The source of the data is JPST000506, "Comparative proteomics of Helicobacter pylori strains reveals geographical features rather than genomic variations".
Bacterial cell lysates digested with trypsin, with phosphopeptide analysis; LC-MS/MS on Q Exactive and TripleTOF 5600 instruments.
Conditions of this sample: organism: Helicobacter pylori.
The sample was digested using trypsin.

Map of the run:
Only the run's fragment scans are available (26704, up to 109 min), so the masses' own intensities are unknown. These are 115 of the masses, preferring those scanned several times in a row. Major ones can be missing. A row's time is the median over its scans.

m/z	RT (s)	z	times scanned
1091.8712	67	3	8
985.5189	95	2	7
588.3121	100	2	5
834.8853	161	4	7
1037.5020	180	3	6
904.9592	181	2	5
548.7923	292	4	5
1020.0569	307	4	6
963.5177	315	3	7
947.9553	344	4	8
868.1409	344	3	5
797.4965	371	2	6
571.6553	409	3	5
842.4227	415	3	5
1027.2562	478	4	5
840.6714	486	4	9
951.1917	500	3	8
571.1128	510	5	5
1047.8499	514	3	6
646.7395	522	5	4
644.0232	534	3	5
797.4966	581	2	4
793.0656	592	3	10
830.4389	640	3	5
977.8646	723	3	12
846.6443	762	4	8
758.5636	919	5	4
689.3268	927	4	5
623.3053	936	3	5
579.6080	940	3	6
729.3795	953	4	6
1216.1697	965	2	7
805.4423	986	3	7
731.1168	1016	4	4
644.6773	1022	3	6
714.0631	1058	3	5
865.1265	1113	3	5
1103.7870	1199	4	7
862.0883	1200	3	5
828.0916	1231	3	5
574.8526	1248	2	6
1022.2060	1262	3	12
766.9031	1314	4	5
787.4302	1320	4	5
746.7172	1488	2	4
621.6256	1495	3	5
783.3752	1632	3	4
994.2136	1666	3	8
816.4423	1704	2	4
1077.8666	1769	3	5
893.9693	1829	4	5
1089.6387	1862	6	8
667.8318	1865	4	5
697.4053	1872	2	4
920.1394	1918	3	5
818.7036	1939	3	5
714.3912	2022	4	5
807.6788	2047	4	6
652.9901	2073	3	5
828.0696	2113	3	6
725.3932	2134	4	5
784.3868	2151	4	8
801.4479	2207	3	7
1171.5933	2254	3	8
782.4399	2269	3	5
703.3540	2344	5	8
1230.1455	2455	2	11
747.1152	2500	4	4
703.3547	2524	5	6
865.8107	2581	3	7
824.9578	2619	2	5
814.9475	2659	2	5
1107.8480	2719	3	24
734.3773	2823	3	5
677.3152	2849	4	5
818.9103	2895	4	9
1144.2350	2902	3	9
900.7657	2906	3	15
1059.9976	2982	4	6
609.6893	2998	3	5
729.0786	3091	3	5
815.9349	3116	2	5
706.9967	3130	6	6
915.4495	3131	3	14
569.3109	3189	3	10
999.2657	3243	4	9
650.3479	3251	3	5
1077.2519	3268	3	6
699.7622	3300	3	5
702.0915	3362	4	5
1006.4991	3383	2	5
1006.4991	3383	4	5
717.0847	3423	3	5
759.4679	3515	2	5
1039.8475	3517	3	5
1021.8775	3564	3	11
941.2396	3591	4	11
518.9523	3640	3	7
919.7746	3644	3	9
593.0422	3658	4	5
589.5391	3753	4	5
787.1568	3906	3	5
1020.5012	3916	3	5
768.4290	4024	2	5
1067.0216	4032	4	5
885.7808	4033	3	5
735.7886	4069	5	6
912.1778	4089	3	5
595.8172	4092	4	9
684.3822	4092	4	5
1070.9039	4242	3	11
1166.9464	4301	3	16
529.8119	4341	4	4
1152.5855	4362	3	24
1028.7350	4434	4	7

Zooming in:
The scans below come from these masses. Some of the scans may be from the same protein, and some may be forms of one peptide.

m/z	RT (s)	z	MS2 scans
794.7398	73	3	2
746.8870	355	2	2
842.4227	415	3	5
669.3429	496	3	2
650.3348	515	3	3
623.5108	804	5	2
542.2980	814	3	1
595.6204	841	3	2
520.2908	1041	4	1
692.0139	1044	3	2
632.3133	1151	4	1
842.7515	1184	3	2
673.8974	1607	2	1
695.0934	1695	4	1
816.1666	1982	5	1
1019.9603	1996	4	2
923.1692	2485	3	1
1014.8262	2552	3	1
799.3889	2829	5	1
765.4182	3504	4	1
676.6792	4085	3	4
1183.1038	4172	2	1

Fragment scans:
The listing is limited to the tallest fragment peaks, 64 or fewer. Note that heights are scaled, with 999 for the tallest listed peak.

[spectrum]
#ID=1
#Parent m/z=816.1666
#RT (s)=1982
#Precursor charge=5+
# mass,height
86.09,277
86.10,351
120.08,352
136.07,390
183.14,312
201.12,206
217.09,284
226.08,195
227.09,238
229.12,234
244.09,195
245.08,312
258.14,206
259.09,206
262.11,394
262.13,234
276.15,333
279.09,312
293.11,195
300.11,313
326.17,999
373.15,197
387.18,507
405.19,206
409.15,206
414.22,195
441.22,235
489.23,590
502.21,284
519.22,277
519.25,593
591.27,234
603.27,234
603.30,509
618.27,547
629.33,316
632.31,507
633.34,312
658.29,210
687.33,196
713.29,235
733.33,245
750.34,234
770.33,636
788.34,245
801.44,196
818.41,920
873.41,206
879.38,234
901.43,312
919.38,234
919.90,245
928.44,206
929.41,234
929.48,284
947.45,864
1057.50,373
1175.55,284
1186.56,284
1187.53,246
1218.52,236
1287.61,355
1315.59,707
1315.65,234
Best hit: FNPIDYESTIPSDFRPIDEEEYEDDLEWLNEEK [very likely, 90%]
From: Uncharacterized protein (AM496_00225, A0ABD4B8Y1)
Explained peaks:
276.15,y2
519.25,y4
632.31,y5
818.41,y6
947.45,y7
1175.55,y9
750.34,b6
879.38,b7
258.14,y2-H2O
502.21,y4-NH3
733.33,b6-NH3
414.22,WLN internal
489.23,PIDY internal
618.27,PIDYE internal
713.29,PIDEEE internal

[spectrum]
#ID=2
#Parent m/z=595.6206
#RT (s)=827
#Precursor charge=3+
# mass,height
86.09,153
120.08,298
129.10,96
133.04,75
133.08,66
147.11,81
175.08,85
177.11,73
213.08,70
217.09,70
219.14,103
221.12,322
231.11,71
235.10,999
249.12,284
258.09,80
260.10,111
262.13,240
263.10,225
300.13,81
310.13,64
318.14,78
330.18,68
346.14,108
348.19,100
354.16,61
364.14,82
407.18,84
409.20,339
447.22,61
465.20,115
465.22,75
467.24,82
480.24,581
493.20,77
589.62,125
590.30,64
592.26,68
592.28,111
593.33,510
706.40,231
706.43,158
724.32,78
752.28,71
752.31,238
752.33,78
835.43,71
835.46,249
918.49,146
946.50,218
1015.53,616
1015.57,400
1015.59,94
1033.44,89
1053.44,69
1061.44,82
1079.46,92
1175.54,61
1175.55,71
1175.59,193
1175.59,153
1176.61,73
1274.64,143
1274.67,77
Best hit: no peptide assigned

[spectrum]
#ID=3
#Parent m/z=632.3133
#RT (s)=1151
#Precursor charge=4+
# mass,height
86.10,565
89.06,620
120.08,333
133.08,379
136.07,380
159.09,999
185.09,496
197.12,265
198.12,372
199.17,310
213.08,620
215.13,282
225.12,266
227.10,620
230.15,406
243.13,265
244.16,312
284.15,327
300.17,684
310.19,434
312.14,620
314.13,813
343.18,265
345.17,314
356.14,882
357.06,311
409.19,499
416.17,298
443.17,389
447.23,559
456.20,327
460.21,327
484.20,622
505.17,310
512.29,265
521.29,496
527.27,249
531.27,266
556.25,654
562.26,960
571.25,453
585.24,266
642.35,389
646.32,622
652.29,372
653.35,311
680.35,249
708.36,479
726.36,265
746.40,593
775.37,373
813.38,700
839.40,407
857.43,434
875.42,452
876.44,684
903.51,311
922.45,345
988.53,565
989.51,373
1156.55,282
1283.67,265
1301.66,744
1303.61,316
Best hit: ELSPEEQWLLPDTIEAIN[Deamidated]HYK [toss-up, 50%] or something else [toss-up, 50%]
From: Isocitrate dehydrogenase [NADP] (icd, P56063), if the peptide is right
Explained peaks:
447.23,y3
562.26,y4
746.40,y6
875.42,y7
988.53,y8
1301.66,y11
857.43,y14++
556.25,b5
813.38,b7
86.10,Imm-L/I

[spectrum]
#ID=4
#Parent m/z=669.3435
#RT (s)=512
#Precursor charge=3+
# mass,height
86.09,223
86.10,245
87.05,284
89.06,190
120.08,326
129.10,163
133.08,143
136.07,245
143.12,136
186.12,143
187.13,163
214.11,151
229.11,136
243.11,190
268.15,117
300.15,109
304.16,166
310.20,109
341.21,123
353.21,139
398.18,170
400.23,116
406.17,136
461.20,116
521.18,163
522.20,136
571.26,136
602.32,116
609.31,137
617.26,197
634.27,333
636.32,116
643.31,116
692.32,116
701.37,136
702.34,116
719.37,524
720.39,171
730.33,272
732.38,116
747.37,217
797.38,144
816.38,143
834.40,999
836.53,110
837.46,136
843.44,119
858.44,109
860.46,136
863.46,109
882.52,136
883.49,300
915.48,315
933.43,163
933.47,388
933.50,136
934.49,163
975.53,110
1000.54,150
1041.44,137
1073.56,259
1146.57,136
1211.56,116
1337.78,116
Best hit: [Carbamidomethyl]-GQYDLILNVVDSTNLER [likely, 70%] or something else [long shot, 30%]
From: Fe(2+) transporter FeoB (feoB, O25396), if the peptide is right
Explained peaks:
304.16,y2
719.37,y6
834.40,y7
933.47,y8
1146.57,y10
243.11,b2
406.17,b3
634.27,b5
747.37,b6
860.46,b7
1073.56,b9
400.23,y3-NH3
702.34,y6-NH3
816.38,y7-H2O
617.26,b5-NH3
730.33,b6-NH3
136.07,Imm-Y

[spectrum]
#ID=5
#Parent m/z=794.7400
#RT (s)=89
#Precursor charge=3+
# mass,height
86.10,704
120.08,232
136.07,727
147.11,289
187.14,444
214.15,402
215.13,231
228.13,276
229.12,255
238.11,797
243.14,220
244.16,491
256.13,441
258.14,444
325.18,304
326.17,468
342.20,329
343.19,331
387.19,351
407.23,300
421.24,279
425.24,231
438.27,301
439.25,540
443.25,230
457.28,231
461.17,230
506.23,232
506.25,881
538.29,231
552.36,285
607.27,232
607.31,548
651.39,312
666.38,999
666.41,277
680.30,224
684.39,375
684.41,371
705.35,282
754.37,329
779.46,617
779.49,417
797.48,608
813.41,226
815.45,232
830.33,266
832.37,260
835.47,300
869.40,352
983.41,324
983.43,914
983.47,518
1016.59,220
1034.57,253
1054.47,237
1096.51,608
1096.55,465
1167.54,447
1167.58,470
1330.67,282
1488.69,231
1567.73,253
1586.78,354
Best hit: QITIIDLPGTYALNDFTTEEK [near certain, 99%]
From: Fe(2+) transporter FeoB (feoB, O25396)
Explained peaks:
147.11,y1
506.25,y4
754.37,y6
869.40,y7
983.43,y8
1096.51,y9
1167.54,y10
1488.69,y13
343.19,b3
684.39,b6
797.48,b7
258.14,y2-H2O
387.19,y3-H2O
1567.73,y14-H2O
325.18,b3-H2O
326.17,b3-NH3
438.27,b4-H2O
439.25,b4-NH3
666.38,b6-H2O
779.46,b7-H2O
1034.57,b10-H2O
86.10,Imm-L/I
120.08,Imm-F

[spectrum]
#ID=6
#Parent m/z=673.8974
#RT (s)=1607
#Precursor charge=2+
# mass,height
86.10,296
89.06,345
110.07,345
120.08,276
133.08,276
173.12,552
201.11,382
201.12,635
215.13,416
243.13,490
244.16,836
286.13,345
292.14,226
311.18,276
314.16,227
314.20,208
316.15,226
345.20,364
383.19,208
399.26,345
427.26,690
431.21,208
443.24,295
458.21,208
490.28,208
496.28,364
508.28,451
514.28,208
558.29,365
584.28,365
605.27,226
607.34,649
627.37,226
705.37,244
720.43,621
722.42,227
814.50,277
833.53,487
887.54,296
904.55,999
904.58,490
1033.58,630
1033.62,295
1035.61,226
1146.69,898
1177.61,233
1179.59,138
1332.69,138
Best hit: SLLEALLVYTPK [near certain, 99%]
From: ATP-dependent DNA helicase RecG (A0A6F8EHY5)
Explained peaks:
244.16,y2
508.28,y4
607.34,y5
720.43,y6
833.53,y7
904.55,y8
1033.58,y9
1146.69,y10
443.24,b4
514.28,b5
627.37,b6
887.54,y8-NH3
496.28,b5-H2O
86.10,Imm-L/I

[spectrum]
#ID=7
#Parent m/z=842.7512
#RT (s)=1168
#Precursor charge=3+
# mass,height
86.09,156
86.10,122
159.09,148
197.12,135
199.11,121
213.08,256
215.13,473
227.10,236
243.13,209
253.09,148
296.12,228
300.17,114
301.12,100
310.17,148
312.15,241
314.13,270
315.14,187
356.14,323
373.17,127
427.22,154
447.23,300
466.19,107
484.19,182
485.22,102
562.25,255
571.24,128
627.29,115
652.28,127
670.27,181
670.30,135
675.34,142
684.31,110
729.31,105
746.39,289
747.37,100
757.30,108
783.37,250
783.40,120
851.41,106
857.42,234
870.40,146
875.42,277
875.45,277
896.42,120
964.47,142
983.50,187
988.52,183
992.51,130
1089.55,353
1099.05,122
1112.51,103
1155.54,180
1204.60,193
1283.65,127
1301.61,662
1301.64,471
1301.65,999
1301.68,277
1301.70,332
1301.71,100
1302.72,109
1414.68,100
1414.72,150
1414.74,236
Best hit: ELSPEEQWLLPDTIEAIN[Deamidated]HYK [near certain, 99%]
From: Isocitrate dehydrogenase [NADP] (icd, P56063)
Explained peaks:
447.23,y3
562.25,y4
675.34,y5
746.39,y6
875.42,y7
988.52,y8
1089.55,y9
1204.60,y10
1301.64,y11
1414.72,y12
1099.05,y18++
427.22,b4
1112.51,b9
857.42,y7-H2O
1283.65,y11-H2O
312.15,b3-H2O
783.37,PEEQWL internal
86.10,Imm-L/I
159.09,Imm-W

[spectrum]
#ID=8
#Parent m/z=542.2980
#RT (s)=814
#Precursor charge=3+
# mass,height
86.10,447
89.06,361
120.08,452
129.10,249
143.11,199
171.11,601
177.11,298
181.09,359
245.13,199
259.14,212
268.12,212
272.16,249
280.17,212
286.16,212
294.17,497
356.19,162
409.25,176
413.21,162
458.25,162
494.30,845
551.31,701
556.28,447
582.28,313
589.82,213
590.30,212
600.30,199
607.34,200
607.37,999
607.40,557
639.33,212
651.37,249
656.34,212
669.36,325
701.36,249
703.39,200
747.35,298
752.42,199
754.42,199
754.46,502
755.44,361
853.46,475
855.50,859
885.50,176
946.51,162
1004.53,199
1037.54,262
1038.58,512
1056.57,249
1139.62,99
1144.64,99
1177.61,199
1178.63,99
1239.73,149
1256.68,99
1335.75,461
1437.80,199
Best hit: VATPSLSNTFISLFK [near certain, 99%]
From: Amino acid ABC transporter permease (RGC53_03980, A0AAW8XF69)
Explained peaks:
294.17,y2
494.30,y4
607.37,y5
754.46,y6
855.50,y7
1056.57,y9
1256.68,y11
272.16,b3
129.10,y1-H2O
1038.58,y9-H2O
1335.75,y12-H2O
754.42,y14-H2O++
551.31,b6-H2O
600.30,PSLSNT internal
86.10,Imm-L/I

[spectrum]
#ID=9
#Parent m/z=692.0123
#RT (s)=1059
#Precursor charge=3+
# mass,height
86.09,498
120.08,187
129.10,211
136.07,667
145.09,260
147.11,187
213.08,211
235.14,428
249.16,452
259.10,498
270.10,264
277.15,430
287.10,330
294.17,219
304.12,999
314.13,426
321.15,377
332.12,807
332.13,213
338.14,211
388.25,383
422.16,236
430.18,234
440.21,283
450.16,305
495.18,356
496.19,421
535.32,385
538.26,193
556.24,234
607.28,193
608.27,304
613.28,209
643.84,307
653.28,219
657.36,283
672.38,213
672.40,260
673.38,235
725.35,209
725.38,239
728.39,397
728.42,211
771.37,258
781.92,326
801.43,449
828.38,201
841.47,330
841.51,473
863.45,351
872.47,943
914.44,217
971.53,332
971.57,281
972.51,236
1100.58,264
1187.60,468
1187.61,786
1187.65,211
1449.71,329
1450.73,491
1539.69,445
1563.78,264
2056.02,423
Best hit: [Carbamidomethyl]-QYYIYVSEVAEHFAGLK [toss-up, 55%] or something else [toss-up, 45%]
From: Heme oxygenase HugZ (hugZ, O25087), if the peptide is right
Explained peaks:
388.25,y4
535.32,y5
672.38,y6
801.43,y7
872.47,y8
971.53,y9
1100.58,y10
1187.61,y11
643.84,y12++
1449.71,y13
725.38,y13++
781.92,y14++
863.45,y15++
1539.69,b12
608.27,b4-NH3
338.14,AEH internal
86.09,Imm-L/I
120.08,Imm-F
1450.73,y13 13C

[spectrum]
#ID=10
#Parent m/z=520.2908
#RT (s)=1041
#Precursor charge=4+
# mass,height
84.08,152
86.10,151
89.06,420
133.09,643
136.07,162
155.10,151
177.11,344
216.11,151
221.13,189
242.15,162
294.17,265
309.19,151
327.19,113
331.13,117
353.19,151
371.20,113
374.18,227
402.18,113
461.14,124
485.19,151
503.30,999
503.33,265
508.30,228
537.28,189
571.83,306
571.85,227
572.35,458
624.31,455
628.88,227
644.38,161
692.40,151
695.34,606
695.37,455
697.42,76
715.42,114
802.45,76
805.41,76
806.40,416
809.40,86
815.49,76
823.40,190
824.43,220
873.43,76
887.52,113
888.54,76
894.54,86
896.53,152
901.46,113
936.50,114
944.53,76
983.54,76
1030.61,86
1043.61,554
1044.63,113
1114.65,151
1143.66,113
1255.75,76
Best hit: KAEGLIRQFVLQASGWFK [very likely, 90%]
From: Ribosome-binding factor A (rbfA, A0A2T6TJK0)
Explained peaks:
294.17,y2
537.28,y4
624.31,y5
695.34,y6
823.40,y7
936.50,y8
896.53,b8
1043.61,b9
571.83,b10++
1255.75,b11
692.40,b12++
805.41,y7-H2O
86.10,Imm-L/I

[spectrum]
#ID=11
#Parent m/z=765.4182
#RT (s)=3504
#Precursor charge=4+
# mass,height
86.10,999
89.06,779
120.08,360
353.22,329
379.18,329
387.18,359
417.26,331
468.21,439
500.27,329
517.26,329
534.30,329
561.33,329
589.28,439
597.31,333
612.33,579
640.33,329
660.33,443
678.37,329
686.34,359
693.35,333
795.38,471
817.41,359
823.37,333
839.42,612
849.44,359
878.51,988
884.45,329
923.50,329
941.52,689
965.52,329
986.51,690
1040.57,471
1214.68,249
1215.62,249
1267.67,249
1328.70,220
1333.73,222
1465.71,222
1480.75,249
Best hit: no confident match

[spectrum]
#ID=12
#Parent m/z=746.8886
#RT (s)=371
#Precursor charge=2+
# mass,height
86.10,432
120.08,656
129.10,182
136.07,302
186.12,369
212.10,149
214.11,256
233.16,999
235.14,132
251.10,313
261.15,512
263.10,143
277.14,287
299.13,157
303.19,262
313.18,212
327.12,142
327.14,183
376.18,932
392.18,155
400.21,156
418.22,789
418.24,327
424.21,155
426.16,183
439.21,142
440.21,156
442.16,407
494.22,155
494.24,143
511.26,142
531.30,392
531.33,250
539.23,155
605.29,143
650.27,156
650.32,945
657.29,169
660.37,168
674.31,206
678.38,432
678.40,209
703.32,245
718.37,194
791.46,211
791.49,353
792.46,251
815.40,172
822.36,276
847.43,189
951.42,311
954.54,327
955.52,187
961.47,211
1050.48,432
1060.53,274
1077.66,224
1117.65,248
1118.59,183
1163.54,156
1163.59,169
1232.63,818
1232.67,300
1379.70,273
Best hit: LFDYYLFLN[Deamidated]GVK [very likely, 90%]
From: Uncharacterized protein (AM496_00225, A0ABD4B8Y1)
Explained peaks:
418.22,y4
678.38,y6
791.46,y7
954.54,y8
1232.63,y10
1379.70,y11
376.18,b3
815.40,b6
426.16,FDY internal
442.16,DYY internal
86.10,Imm-L/I

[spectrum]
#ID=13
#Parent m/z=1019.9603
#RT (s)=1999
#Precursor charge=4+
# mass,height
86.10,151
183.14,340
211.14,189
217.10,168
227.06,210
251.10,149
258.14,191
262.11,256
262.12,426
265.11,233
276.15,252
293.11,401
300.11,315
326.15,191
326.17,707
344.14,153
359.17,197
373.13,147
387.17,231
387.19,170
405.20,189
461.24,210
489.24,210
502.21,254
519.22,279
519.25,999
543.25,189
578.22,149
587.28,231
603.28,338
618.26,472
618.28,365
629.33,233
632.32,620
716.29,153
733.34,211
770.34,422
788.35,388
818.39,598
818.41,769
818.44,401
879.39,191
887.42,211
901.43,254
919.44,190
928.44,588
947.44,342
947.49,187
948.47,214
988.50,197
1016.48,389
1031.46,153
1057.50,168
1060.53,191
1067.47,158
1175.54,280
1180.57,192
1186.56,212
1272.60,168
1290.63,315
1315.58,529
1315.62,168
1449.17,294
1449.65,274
The same neutral mass as scan 1, in a different charge state and at about the same time. The peaks in common include that scan's b7, y4, y5, y6, y7 and y9.
Best hit: FNPIDYESTIPSDFRPIDEEEYEDDLEWLNEEK [very likely, 90%]
From: Uncharacterized protein (AM496_00225, A0ABD4B8Y1)
Explained peaks:
405.20,y3
519.25,y4
632.32,y5
818.41,y6
947.44,y7
1060.53,y8
1175.54,y9
1272.60,y31+++
262.12,b2
359.17,b3
587.28,b5
879.39,b7
1067.47,b9
1180.57,b10
387.19,y3-H2O
502.21,y4-NH3
326.17,PID internal
489.24,PIDY internal

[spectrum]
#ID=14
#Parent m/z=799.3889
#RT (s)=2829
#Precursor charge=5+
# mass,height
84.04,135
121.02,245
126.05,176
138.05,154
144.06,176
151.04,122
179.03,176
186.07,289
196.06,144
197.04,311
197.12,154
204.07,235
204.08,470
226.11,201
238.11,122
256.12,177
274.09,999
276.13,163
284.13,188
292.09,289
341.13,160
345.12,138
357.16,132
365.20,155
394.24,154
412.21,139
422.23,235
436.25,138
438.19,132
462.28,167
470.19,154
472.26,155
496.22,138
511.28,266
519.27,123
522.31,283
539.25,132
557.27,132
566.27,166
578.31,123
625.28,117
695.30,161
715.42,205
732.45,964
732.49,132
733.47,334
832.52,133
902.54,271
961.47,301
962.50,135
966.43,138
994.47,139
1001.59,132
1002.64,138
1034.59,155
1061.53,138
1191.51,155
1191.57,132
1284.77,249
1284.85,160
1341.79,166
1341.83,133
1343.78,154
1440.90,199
Best hit: unidentified

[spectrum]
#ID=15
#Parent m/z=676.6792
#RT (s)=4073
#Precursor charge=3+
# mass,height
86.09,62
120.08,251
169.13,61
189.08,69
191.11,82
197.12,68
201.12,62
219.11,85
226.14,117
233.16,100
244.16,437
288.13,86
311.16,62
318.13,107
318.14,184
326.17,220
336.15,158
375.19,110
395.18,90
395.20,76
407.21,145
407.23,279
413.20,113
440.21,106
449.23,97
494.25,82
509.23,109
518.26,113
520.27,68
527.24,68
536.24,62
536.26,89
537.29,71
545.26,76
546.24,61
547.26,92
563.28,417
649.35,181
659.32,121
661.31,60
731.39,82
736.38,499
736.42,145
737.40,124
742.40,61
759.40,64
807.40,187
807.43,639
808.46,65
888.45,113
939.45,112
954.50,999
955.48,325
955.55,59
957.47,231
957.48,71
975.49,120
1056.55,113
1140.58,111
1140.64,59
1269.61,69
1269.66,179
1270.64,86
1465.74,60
Best hit: TSFINPVESVFASLEYPK [near certain, 99%]
From: Fibronectin type-III domain-containing protein (B0X56_01120, A0ABD6QYU7)
Explained peaks:
407.23,y3
536.26,y4
649.35,y5
736.38,y6
807.43,y7
954.50,y8
1140.58,y10
1269.66,y11
1465.74,y13
563.28,b5
759.40,b7
888.45,b8
975.49,b9
518.26,y4-H2O
955.48,y17-NH3++
318.14,b3-H2O
545.26,b5-H2O
957.47,b9-H2O
1056.55,b10-H2O
440.21,NPVE internal

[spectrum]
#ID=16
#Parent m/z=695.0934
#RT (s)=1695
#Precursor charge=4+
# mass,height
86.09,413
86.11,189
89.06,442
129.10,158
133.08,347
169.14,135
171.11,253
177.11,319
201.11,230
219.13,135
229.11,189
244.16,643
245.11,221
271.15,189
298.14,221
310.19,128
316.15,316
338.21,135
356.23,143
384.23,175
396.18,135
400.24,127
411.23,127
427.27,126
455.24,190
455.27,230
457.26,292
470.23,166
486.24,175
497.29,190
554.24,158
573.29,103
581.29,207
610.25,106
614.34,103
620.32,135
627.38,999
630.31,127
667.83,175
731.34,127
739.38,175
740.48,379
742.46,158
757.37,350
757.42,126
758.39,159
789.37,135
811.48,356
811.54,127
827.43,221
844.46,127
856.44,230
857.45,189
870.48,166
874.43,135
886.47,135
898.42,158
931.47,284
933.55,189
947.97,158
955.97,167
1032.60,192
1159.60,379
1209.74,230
Best hit: unidentified

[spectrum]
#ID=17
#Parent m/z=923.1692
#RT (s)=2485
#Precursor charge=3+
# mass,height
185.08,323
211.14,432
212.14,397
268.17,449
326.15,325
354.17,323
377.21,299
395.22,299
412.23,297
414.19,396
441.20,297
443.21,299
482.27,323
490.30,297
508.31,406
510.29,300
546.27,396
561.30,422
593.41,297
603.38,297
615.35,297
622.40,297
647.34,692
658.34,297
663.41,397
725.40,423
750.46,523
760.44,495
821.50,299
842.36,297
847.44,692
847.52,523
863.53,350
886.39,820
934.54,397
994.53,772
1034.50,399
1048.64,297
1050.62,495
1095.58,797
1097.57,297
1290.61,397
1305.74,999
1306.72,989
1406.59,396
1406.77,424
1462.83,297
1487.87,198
Best hit: SPPLLLEIANPSETPITFSLSGGIADK [toss-up, 60%] or SPPLLLEIANPSQTPITFSLSGGIADK via the M+1 peak [long shot, 30%]
More than one peptide fits the precursor and some of the fragments.
From: Flagellar hook protein FlgE (HGK51_04410, A0ABD7CCG7) (or a close relative), if the peptide is right
Explained peaks (top candidate):
647.34,y7
760.44,y8
847.44,y9
994.53,y10
1095.58,y11
1406.77,y14
395.22,b4
508.31,b5
750.46,b7
863.53,b8
934.54,b9
377.21,b4-H2O
490.30,b5-H2O
603.38,b6-H2O
663.41,PPLLLE internal

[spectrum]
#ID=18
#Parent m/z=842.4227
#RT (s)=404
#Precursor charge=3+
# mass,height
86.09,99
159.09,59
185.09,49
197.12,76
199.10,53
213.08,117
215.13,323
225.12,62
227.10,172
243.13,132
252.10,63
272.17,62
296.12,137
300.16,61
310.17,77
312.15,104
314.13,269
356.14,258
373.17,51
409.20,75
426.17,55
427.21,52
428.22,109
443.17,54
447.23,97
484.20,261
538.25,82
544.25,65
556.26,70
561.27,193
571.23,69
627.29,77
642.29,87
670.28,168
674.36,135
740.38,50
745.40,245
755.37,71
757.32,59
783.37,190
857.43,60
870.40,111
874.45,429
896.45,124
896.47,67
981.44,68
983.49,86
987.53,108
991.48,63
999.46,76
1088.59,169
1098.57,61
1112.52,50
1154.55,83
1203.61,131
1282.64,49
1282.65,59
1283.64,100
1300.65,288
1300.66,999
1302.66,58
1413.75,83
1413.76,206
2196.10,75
Compared with scan 7, the neutral mass is about 0.99 Da lighter. The peaks in common include that scan's b4, b9 and y3. Shifted by that mass: that scan's y4 to 561.27, y5 to 674.36, y6 to 745.40, y7 to 874.45, y8 to 987.53.
Best hit: ELSPEEQWLLPDTIEAINHYK [near certain, 99%]
From: Isocitrate dehydrogenase [NADP] (icd, P56063)
Explained peaks:
310.17,y2
447.23,y3
561.27,y4
674.36,y5
745.40,y6
874.45,y7
987.53,y8
1088.59,y9
1203.61,y10
1300.65,y11
1413.75,y12
2196.10,y18
1098.57,y18++
427.21,b4
556.26,b5
999.46,b8
1112.52,b9
544.25,y4-NH3
857.43,y7-NH3
1282.64,y11-H2O
1283.64,y11-NH3
312.15,b3-H2O
409.20,b4-H2O
538.25,b5-H2O
981.44,b8-H2O
443.17,SPEE internal
484.20,PEEQ internal
670.28,PEEQW internal
783.37,PEEQWL internal
86.09,Imm-L/I

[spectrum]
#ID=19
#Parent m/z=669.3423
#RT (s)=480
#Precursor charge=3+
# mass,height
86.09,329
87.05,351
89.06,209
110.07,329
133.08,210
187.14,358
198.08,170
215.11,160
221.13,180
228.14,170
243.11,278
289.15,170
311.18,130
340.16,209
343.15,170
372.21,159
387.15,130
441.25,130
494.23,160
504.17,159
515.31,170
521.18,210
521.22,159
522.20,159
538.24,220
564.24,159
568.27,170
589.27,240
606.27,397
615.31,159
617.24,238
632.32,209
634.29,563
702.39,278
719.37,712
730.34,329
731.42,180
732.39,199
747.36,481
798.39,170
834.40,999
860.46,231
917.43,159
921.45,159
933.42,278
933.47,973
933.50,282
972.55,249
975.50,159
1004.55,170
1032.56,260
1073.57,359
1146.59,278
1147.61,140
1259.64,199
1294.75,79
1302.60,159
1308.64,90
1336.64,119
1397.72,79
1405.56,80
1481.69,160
Best hit: [Carbamidomethyl]-GQYDLILNVVDSTNLER [long shot, 35%] or something else [likely, 65%]
From: Fe(2+) transporter FeoB (feoB, O25396), if the peptide is right
Explained peaks:
719.37,y6
834.40,y7
933.47,y8
1146.59,y10
1259.64,y11
243.11,b2
634.29,b5
747.36,b6
860.46,b7
1073.57,b9
615.31,y5-NH3
504.17,b4-NH3
730.34,b6-NH3

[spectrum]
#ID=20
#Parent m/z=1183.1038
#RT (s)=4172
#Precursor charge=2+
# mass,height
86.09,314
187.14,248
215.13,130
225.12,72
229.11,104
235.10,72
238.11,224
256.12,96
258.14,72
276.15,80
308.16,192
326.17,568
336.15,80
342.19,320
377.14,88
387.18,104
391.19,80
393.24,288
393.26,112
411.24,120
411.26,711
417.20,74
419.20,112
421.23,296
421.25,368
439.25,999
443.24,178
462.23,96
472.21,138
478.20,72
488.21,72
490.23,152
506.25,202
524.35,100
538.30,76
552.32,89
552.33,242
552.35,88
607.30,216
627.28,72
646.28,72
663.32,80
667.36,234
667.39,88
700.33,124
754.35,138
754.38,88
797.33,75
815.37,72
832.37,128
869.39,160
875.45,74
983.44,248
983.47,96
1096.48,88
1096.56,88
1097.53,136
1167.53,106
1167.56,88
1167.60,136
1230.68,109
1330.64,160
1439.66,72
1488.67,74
Compared with scan 5, this peptide measures about 17.01 Da lighter. Recurring here: scan 5's y4, y6, y7, y8, y10 and y13.
Best hit: [Gln->pyro-Glu]-QITIIDLPGTYALNDFTTEEK [very likely, 90%]
From: Fe(2+) transporter FeoB (feoB, O25396)
Explained peaks:
506.25,y4
607.30,y5
754.35,y6
869.39,y7
983.44,y8
1167.56,y10
1330.64,y11
1488.67,y13
326.17,b3
439.25,b4
552.33,b5
667.36,b6
258.14,y2-H2O
387.18,y3-H2O
308.16,b3-H2O
421.25,b4-H2O
411.26,a4
524.35,a5
336.15,TYA internal
478.20,NDFT internal
490.23,LNDF internal
86.09,Imm-L/I

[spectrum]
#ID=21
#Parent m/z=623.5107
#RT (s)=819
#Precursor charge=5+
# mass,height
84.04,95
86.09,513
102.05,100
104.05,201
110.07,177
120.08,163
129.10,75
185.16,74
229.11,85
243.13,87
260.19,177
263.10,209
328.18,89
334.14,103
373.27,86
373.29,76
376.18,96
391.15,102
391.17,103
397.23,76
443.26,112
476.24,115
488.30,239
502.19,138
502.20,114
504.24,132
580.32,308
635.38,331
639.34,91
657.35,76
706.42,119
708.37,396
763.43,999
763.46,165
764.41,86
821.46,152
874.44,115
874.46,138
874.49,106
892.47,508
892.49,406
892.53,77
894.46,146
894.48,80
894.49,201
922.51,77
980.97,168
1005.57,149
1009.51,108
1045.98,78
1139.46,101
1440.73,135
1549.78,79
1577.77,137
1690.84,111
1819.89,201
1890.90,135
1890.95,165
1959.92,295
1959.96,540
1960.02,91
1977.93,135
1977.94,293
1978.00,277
Best hit: KGVSAHQITTGEAC[Carbamidomethyl]HLEASMIEGAFDLLK [near certain, 99%]
From: Hydrogenase/urease maturation factor HypB (hypB, Q9ZKU8)
Explained peaks:
373.29,y3
488.30,y4
635.38,y5
706.42,y6
763.43,y7
892.47,y8
1005.57,y9
1045.98,y19++
443.26,b5
580.32,b6
708.37,b7
821.46,b8
922.51,b9
1577.77,b15
1690.84,b16
1819.89,b17
1890.90,b18
1977.94,b19
874.46,y8-H2O
1959.92,b19-H2O
980.97,b19-NH3++
104.05,Imm-M
110.07,Imm-H

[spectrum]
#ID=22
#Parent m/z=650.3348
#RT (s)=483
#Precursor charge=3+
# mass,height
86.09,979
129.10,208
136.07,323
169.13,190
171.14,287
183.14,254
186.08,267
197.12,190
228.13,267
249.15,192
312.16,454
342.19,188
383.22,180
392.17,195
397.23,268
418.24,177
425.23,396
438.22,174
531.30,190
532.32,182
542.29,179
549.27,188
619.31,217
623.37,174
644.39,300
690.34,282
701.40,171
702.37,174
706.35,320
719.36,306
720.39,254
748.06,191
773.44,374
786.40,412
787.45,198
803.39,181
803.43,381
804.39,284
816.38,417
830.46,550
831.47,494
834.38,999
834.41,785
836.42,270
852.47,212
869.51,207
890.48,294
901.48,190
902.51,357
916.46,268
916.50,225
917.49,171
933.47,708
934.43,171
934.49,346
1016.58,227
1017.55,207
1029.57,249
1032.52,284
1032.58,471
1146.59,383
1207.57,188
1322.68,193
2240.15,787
Best hit: GQYDLILNVVDSTNLER [very likely, 90%]
From: Fe(2+) transporter FeoB (feoB, O25396)
Explained peaks:
531.30,y4
719.36,y6
834.41,y7
933.47,y8
1032.52,y9
1146.59,y10
690.34,b6
803.43,b7
917.49,b8
816.38,y7-H2O
916.46,y8-NH3
786.40,b7-NH3

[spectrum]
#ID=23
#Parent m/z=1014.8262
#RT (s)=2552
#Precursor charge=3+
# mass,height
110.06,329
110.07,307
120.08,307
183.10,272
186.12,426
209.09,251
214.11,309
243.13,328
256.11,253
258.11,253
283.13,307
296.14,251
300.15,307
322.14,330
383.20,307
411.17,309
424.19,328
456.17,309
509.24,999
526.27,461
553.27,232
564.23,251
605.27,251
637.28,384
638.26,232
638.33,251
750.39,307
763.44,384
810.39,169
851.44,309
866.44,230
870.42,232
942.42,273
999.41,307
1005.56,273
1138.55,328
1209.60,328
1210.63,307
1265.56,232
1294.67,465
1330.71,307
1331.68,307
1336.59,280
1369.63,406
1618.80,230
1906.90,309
Best hit: [Carbamidomethyl]-GVSAHQITTGEAC[Carbamidomethyl]HLEASMIEGAFDLLK [long shot, 20%] or GVSAH[Carbamidomethyl]QITTGEAC[Carbamidomethyl]HLEASMIEGAFDLLK [long shot, 15%] or something else [likely, 65%]
Same sequence; the site is what is uncertain.
From: Hydrogenase/urease maturation factor HypB (hypB, Q9ZKU8), if the peptide is right
Explained peaks (top candidate):
763.44,y7
1005.56,y9
1294.67,y12
509.24,b5
750.39,b7
851.44,b8
1138.55,b11
1209.60,b12
1369.63,b13
810.39,b15++
1906.90,b18
296.14,SAH internal
424.19,SAHQ internal
110.07,Imm-H
120.08,Imm-F

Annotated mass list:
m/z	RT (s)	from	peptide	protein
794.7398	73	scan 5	QITIIDLPGTYALNDFTTEEK	feoB
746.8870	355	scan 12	LFDYYLFLN[Deamidated]GVK	Uncharacterized protein (A0ABD4B8Y1)
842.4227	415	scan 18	ELSPEEQWLLPDTIEAINHYK	icd
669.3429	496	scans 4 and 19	[Carbamidomethyl]-GQYDLILNVVDSTNLER (uncertain)	feoB, if the peptide is right
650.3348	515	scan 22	GQYDLILNVVDSTNLER	feoB
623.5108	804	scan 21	KGVSAHQITTGEAC[Carbamidomethyl]HLEASMIEGAFDLLK	hypB
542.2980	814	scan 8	VATPSLSNTFISLFK	Amino acid ABC transporter permease (A0AAW8XF69)
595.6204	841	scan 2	unknown	-
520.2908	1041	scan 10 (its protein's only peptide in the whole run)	KAEGLIRQFVLQASGWFK	rbfA (rests on one peptide)
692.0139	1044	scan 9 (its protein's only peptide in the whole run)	[Carbamidomethyl]-QYYIYVSEVAEHFAGLK (uncertain)	hugZ, if the peptide is right (rests on one peptide)
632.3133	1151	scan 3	ELSPEEQWLLPDTIEAIN[Deamidated]HYK (uncertain)	icd, if the peptide is right
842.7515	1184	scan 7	ELSPEEQWLLPDTIEAIN[Deamidated]HYK	icd
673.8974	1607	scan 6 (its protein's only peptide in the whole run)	SLLEALLVYTPK	ATP-dependent DNA helicase RecG (A0A6F8EHY5) (rests on one peptide)
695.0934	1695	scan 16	unknown	-
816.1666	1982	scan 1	FNPIDYESTIPSDFRPIDEEEYEDDLEWLNEEK	Uncharacterized protein (A0ABD4B8Y1)
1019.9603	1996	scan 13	FNPIDYESTIPSDFRPIDEEEYEDDLEWLNEEK	Uncharacterized protein (A0ABD4B8Y1)
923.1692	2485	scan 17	SPPLLLEIANPSETPITFSLSGGIADK (uncertain)	Flagellar hook protein FlgE (A0ABD7CCG7) (or a close relative), if the peptide is right
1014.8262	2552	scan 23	[Carbamidomethyl]-GVSAHQITTGEAC[Carbamidomethyl]HLEASMIEGAFDLLK (only a guess)	hypB, if the peptide is right
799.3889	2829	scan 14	unknown	-
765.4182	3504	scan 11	unknown	-
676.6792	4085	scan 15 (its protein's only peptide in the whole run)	TSFINPVESVFASLEYPK	Fibronectin type-III domain-containing protein (A0ABD6QYU7) (rests on one peptide)
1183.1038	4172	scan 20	[Gln->pyro-Glu]-QITIIDLPGTYALNDFTTEEK	feoB

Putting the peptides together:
- Scans 1, 12 and 13: 2 peptides of Uncharacterized protein (AM496_00225, A0ABD4B8Y1). These scans cover residues 71-103 and 107-118 of its 190 residues.
- Scans 5, 20 and 22: 2 peptides of Fe(2+) transporter FeoB (feoB, O25396). These scans cover residues 51-71 and 80-96 of its 642 residues. Scans 4 and 19 may belong here too.